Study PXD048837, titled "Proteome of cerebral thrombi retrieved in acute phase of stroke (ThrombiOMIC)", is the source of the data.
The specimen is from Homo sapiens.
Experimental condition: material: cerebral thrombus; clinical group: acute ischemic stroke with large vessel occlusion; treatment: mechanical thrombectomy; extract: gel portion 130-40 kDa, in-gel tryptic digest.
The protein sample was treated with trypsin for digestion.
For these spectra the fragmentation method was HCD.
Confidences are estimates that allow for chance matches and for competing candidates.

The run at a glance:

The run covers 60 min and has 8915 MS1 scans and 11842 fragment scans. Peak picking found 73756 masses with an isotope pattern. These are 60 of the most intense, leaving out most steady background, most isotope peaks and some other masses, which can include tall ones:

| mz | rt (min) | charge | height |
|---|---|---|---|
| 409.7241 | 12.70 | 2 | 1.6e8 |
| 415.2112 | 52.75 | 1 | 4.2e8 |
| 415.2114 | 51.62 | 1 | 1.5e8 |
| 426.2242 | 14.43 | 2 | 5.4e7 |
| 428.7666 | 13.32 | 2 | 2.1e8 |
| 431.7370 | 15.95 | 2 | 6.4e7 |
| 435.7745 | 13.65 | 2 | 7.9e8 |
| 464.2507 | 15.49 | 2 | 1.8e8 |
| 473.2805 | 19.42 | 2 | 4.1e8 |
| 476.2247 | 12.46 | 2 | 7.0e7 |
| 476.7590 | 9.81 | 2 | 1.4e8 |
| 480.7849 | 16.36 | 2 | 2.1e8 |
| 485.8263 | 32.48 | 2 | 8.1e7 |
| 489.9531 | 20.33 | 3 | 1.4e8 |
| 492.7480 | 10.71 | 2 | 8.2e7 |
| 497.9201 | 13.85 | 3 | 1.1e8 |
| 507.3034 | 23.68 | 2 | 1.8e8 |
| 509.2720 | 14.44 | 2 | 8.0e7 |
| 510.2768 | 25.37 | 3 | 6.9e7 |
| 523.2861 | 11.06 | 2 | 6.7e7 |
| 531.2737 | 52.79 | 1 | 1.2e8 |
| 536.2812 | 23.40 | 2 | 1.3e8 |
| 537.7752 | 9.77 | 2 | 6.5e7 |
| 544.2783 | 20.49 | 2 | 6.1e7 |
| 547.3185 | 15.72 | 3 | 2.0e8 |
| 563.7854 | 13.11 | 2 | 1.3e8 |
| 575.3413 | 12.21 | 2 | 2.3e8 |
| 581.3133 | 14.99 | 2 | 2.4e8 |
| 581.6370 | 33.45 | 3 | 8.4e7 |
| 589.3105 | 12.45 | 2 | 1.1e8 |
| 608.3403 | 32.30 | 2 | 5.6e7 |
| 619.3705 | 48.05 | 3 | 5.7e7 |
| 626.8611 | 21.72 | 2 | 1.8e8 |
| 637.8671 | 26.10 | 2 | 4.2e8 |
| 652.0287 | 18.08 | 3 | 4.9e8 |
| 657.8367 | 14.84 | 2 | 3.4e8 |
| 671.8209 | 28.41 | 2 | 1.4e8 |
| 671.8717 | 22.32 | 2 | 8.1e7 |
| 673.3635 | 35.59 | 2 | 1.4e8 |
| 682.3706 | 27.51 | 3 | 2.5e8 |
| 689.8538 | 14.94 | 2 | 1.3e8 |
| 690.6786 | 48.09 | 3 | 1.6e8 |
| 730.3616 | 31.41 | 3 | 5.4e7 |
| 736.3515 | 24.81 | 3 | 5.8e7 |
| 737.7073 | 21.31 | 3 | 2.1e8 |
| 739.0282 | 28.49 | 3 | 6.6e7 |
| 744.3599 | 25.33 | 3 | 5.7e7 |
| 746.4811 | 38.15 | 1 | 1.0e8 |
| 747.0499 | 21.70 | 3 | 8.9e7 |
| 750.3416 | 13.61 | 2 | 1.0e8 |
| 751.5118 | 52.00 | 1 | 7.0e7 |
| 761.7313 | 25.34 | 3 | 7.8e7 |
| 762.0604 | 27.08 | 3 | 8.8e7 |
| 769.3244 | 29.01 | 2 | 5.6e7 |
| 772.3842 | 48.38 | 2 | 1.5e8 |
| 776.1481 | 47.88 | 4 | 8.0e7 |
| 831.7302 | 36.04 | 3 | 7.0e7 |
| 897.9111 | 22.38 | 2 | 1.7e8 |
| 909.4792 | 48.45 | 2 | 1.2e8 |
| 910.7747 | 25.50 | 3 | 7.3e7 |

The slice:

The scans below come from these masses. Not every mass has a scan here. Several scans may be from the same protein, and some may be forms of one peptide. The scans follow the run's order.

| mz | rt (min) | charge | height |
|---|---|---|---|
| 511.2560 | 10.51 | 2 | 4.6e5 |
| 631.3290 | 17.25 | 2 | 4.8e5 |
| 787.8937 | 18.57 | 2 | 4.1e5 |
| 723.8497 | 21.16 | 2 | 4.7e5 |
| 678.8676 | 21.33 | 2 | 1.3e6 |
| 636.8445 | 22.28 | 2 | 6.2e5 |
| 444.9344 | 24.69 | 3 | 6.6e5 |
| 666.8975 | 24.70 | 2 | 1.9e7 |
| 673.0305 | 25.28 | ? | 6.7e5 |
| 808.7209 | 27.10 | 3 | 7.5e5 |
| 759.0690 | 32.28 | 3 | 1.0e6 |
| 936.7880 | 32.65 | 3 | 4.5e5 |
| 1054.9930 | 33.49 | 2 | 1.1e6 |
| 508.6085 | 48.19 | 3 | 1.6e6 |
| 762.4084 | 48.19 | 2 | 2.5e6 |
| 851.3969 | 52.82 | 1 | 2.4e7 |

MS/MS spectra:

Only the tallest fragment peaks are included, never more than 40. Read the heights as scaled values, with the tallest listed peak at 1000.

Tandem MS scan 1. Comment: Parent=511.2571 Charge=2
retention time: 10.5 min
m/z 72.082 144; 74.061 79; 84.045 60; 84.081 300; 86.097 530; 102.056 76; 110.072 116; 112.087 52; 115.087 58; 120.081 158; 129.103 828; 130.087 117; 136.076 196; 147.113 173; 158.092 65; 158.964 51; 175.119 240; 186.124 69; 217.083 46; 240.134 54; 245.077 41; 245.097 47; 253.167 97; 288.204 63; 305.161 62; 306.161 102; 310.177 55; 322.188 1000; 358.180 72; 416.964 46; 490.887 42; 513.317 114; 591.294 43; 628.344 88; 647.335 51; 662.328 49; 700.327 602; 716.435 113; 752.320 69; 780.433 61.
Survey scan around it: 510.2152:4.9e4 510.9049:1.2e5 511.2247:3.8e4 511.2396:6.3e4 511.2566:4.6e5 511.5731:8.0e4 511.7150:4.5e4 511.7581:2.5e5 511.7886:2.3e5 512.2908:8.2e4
Peaks accounted for: immonium E-H2O 84.045, immonium L/I 86.097, immonium E 102.056, immonium R-NH3 112.087, immonium F 120.081, y1-NH3 158.092, y1 175.119, internal DE-CO 217.083, internal DE 245.077, b2-NH3 253.167, y2-NH3 305.161, y2 322.188, b6 700.327, y6 752.320
Best candidate: LRDEADFR, probability 60% or something else, probability 40%

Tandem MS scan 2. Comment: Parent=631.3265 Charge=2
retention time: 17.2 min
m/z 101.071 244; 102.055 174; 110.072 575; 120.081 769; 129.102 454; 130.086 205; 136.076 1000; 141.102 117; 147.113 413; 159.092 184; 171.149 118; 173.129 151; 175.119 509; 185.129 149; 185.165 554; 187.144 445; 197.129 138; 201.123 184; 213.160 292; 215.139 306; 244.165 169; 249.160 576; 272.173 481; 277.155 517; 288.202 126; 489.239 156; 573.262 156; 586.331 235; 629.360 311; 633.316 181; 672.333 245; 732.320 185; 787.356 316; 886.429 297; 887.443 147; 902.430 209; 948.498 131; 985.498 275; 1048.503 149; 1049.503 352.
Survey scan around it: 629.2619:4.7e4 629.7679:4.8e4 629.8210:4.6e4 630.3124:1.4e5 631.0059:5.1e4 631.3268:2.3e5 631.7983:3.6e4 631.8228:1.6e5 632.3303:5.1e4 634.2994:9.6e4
Peaks accounted for: immonium E 102.055, immonium Y 136.076, y1 175.119, a2 249.160, y2 272.173, b2 277.155, y5 573.262, y6 672.333, y7 787.356, y8 886.429, y9 985.498
Best candidate: IYVVDVGS[+27.9949]EPR, probability 85% or something else, probability 15%

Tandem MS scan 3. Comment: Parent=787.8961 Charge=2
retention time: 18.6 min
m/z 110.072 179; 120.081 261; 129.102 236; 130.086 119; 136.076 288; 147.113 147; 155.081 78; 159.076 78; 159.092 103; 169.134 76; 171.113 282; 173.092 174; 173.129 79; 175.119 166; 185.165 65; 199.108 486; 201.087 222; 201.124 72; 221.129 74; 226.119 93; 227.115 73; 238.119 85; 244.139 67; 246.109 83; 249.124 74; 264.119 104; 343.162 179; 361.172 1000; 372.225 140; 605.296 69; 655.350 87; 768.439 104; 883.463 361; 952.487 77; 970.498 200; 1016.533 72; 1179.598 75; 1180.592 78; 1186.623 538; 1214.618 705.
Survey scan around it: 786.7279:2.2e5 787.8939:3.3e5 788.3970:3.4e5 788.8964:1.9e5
Peaks accounted for: immonium F 120.081, internal TG 159.076, internal PT-CO 171.113, internal PT 199.108, b2-NH3 227.115, b2 244.139, y3-H2O 246.109, y3 264.119, y4-H2O 343.162, y4 361.172, y6 605.296, b6 655.350, b7 768.439, b8 883.463, b9-H2O 952.487, b9 970.498, a11 1186.623, b11 1214.618
Best candidate: SRPSQVLDSPFPTGS, probability 99%

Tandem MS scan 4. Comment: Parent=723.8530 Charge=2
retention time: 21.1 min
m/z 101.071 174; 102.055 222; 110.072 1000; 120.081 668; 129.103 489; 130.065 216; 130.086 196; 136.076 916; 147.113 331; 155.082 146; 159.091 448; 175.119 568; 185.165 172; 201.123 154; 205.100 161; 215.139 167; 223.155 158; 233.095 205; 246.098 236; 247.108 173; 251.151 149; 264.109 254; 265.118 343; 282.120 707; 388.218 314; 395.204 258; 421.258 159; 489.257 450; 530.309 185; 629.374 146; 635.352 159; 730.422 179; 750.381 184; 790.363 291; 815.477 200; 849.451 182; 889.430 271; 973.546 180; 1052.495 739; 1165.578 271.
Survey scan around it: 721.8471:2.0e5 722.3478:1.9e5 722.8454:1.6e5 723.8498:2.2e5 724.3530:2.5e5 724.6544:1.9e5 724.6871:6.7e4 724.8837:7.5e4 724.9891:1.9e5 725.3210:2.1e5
Peaks accounted for: immonium Q 101.071, immonium H 110.072, immonium Y 136.076, immonium W 159.091, y1 175.119, internal HL-CO 223.155, internal HL 251.151, b3-H2O 264.109, b3 282.120, b4 395.204, y3 489.257, y5 790.363, y6 889.430, y7 1052.495, y8 1165.578
Best candidate: GSHLYVWDWQR, probability 99%

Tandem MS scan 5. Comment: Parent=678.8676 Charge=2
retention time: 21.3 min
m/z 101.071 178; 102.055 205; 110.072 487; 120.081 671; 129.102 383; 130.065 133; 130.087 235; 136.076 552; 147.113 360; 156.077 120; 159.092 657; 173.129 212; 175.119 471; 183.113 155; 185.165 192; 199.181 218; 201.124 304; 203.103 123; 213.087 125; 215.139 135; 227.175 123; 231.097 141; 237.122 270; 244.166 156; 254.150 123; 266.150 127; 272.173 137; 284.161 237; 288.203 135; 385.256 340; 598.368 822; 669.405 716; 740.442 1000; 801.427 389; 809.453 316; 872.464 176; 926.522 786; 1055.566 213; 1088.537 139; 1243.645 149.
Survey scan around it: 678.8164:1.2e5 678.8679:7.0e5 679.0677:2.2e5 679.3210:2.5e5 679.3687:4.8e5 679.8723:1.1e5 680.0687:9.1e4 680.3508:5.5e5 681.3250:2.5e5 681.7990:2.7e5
Peaks accounted for: immonium E 102.055, immonium W 159.092, a2 173.129, y1 175.119, b2-H2O 183.113, b2 201.124, internal TE-CO 203.103, internal TE-H2O 213.087, internal TE 231.097, b3-H2O 284.161, y2 288.203, y5 598.368, y6 669.405, y7 740.442, y8 926.522, y9 1055.566, y11 1243.645
Best candidate: ISTEWAAPNVLR, probability 99%

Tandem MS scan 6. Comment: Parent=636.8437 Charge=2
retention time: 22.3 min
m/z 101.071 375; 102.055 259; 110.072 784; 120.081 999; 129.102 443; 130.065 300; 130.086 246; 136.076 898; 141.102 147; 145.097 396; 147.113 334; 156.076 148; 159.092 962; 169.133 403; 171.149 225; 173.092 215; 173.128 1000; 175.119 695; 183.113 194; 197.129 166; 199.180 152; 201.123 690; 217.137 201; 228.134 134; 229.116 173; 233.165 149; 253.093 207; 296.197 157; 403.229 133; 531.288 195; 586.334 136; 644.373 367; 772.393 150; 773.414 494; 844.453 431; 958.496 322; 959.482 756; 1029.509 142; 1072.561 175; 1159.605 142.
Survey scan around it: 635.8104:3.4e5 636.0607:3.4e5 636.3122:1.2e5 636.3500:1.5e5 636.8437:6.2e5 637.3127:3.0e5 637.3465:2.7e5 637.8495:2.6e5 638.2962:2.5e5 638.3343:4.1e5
Peaks accounted for: immonium Q 101.071, immonium E 102.055, a2 173.128, y1 175.119, b2-H2O 183.113, b2 201.123, b3-H2O 296.197, y3 403.229, y4 531.288, y5 644.373, y6 773.414, y7 844.453, y8 959.482, y9 1072.561, y10 1159.605
Best candidate: LSLN[+0.9840]AELQLDR, probability 99%

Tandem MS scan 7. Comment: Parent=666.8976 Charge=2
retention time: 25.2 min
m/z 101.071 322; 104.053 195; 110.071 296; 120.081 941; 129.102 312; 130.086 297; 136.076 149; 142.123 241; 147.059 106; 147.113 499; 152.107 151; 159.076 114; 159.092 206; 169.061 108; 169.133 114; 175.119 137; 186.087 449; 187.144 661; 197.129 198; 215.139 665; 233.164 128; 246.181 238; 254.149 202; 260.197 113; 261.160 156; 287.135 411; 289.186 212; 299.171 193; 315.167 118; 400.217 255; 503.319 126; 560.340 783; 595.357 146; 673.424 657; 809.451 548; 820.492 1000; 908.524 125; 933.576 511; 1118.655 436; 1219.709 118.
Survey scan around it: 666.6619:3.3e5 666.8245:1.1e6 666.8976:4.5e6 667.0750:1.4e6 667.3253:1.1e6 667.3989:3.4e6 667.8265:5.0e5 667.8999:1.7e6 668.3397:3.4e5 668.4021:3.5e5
Peaks accounted for: immonium Q 101.071, immonium F 120.081, y1-H2O 129.102, y1-NH3 130.086, y1 147.113, internal TG 159.076, internal GQ 186.087, a2 187.144, b2-H2O 197.129, b2 215.139, internal LF-CO 233.164, y2 246.181, b3-H2O 254.149, internal LF 261.160, internal TGQ 287.135, internal GQL 299.171, internal LGGS 315.167, b4 400.217, y5 503.319, y6 560.340, y7 673.424, y8 820.492, y9 933.576, y11 1118.655, y12 1219.709
Best candidate: LTGQLFLGGSIVK, probability 99%

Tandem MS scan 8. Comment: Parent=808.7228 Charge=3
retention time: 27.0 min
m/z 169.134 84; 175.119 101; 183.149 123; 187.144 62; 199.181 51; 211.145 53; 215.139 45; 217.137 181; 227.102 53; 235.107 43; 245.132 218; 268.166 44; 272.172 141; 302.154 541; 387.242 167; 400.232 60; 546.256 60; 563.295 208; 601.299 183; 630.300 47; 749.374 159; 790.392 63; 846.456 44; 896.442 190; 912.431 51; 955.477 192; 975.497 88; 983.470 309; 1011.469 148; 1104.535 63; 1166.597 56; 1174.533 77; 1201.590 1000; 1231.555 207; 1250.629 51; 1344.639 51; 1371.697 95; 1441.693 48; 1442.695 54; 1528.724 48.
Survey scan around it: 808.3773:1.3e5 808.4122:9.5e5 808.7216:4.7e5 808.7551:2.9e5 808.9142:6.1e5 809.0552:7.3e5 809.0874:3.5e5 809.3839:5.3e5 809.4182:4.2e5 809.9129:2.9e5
Peaks accounted for: y1 175.119, internal PLG 268.166, y2 272.172, y3 400.232, internal PLGYD 546.256, y4 563.295, b5 630.300, y5 749.374, y6 896.442, b9 912.431, a10 955.477, b10 983.470, y7 1011.469, y8 1174.533, y9 1231.555, b13 1250.629, y10 1344.639, y11 1441.693, y11 iso1 1442.695, b15 1528.724
Best candidate: GTWERPGGAAPLGYDFWYQPR, probability 99%
Likely co-fragmented peptide: IMGIPEEEQMGLLR, charge 2, m/z 808.41; its peaks: b2 245.132, b3 302.154, y7 846.456, y8 975.497, y9 1104.535, y10 1201.590, y12 1371.697

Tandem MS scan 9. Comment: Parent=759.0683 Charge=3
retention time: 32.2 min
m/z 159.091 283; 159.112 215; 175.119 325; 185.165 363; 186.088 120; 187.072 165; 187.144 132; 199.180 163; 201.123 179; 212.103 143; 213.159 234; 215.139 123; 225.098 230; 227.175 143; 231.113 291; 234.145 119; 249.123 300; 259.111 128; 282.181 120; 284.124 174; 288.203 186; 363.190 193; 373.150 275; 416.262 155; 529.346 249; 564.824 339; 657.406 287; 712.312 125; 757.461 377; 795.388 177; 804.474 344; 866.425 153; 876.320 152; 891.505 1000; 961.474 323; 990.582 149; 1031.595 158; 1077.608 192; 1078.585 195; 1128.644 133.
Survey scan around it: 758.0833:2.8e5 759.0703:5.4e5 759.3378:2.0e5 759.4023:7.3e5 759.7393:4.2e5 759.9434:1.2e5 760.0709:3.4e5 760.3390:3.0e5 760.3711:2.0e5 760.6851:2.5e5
Peaks accounted for: y1 175.119, a2 185.165, b2 213.159, b3-H2O 282.181, y2 288.203, y3 416.262, y4 529.346, y5 657.406, y6 804.474, y7 891.505, y8 990.582, y9 1077.608
Best candidate: LVSVGNLEEAGESVSFQLQIR, probability 99%

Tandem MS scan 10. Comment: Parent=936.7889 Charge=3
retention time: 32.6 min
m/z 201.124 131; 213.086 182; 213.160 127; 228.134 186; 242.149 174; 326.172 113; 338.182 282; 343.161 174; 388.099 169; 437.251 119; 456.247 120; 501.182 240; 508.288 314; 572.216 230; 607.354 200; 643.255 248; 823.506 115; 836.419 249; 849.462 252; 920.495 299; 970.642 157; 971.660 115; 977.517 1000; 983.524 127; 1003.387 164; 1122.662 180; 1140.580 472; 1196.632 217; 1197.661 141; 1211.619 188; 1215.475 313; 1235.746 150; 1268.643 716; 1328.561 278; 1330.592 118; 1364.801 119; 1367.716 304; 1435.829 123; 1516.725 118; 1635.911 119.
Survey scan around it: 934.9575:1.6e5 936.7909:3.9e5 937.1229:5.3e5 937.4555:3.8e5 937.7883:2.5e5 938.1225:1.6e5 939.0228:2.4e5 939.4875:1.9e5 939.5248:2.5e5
Peaks accounted for: internal PD 213.086, internal IV 213.160, b3 228.134, internal PDL 326.172, y2 338.182, b4 343.161, y3 437.251, b5 456.247, y4 508.288, y5 607.354, y7 849.462, y8 920.495, y9 977.517, b10 1003.387, y10 1140.580, y11 1211.619, b12 1215.475, y12 1268.643, b13 1328.561, y13 1367.716
Best candidate: GAVDIDDN[-17.0265]GYPDLIVGAYGANQVAVYR, probability 70% or something else, probability 30%

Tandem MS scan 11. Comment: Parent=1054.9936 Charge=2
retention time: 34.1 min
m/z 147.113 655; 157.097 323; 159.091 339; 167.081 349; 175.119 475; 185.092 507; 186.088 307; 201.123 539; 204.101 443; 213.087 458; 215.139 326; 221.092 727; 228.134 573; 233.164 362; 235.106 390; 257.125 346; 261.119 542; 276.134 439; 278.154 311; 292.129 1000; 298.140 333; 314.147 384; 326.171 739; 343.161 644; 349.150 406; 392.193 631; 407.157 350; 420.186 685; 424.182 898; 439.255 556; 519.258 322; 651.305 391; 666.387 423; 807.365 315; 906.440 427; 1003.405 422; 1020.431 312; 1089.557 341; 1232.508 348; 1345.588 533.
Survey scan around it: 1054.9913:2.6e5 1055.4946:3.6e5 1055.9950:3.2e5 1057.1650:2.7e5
Peaks accounted for: y2-H2O 186.088, y2 204.101, b3 228.134, y3 261.119, internal GAY 292.129, internal PDL 326.171, b4 343.161, internal GAYG 349.150, y4-NH3 407.157, y4 424.182, internal PDLI 439.255, y7 651.305, b10-NH3 1003.405, b10 1020.431, y11 1089.557, b12 1232.508, b13 1345.588
Best candidate: GAVDIDDNGYPDLIVGAYGAN, probability 90%

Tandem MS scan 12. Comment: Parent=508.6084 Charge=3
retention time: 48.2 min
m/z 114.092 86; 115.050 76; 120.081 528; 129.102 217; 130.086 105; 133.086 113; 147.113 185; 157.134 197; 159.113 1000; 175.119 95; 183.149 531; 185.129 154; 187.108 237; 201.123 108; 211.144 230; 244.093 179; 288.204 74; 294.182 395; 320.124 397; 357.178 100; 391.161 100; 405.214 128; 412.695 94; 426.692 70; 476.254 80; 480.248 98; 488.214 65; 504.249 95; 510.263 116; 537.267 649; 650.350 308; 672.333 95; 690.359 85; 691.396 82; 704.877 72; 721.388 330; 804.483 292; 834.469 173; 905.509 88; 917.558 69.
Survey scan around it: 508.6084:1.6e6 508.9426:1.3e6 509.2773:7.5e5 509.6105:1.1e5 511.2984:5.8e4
Peaks accounted for: internal GG 115.050, immonium F 120.081, y1-H2O 129.102, y1-NH3 130.086, y1 147.113, internal IA-CO 157.134, a2 159.113, internal IA 185.129, b2 187.108, internal GGE 244.093, y2 294.182, internal FGD 320.124, internal GDIA 357.178, internal GGEF 391.161, y3-H2O 405.214, y4 480.248, b5-H2O 488.214, y5 537.267, y6 650.350, b7-H2O 672.333, y7 721.388, y8 834.469, y9 905.509
Best candidate: SVFGDIALAIGGEFK, probability 99%

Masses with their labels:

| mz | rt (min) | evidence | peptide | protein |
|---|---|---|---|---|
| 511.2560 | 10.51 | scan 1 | LRDEADFR (uncertain) | ITGA2B, if the peptide is right |
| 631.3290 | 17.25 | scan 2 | IYVVDVGS[+27.9949]EPR | SELENBP1 |
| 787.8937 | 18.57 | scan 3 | SRPSQVLDSPFPTGS | ITGA2B |
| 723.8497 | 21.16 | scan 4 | GSHLYVWDWQR | SELENBP1 |
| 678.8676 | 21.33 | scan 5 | ISTEWAAPNVLR | SELENBP1 |
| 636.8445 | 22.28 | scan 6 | LSLN[+0.9840]AELQLDR | ITGA2B |
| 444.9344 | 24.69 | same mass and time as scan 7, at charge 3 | LTGQLFLGGSIVK | SELENBP1 |
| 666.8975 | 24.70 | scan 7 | LTGQLFLGGSIVK | SELENBP1 |
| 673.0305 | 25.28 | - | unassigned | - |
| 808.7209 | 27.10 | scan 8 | GTWERPGGAAPLGYDFWYQPR | SELENBP1 |
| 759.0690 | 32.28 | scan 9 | LVSVGNLEEAGESVSFQLQIR | ITGA2B |
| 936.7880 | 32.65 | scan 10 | GAVDIDDN[-17.0265]GYPDLIVGAYGANQVAVYR (uncertain) | ITGA2B, if the peptide is right |
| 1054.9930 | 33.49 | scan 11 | GAVDIDDNGYPDLIVGAYGAN | ITGA2B |
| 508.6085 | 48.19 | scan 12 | SVFGDIALAIGGEFK | KPNB1 |
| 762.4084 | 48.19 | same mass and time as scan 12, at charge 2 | SVFGDIALAIGGEFK | KPNB1 |
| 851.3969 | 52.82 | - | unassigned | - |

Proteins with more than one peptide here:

- Scans 2, 4, 5, 7 and 8: 5 peptides of Methanethiol oxidase (SELENBP1, Q13228). These scans cover residues 104-114, 175-195, 200-211, 225-235 and 345-357 of its 472 residues.
- Scans 3, 6, 9 and 11: 4 peptides of Integrin alpha-IIb (ITGA2B, P08514). These scans cover residues 432-446, 454-474, 533-543 and 735-755 of its 1039 residues. Scans 1 and 10 may belong here too.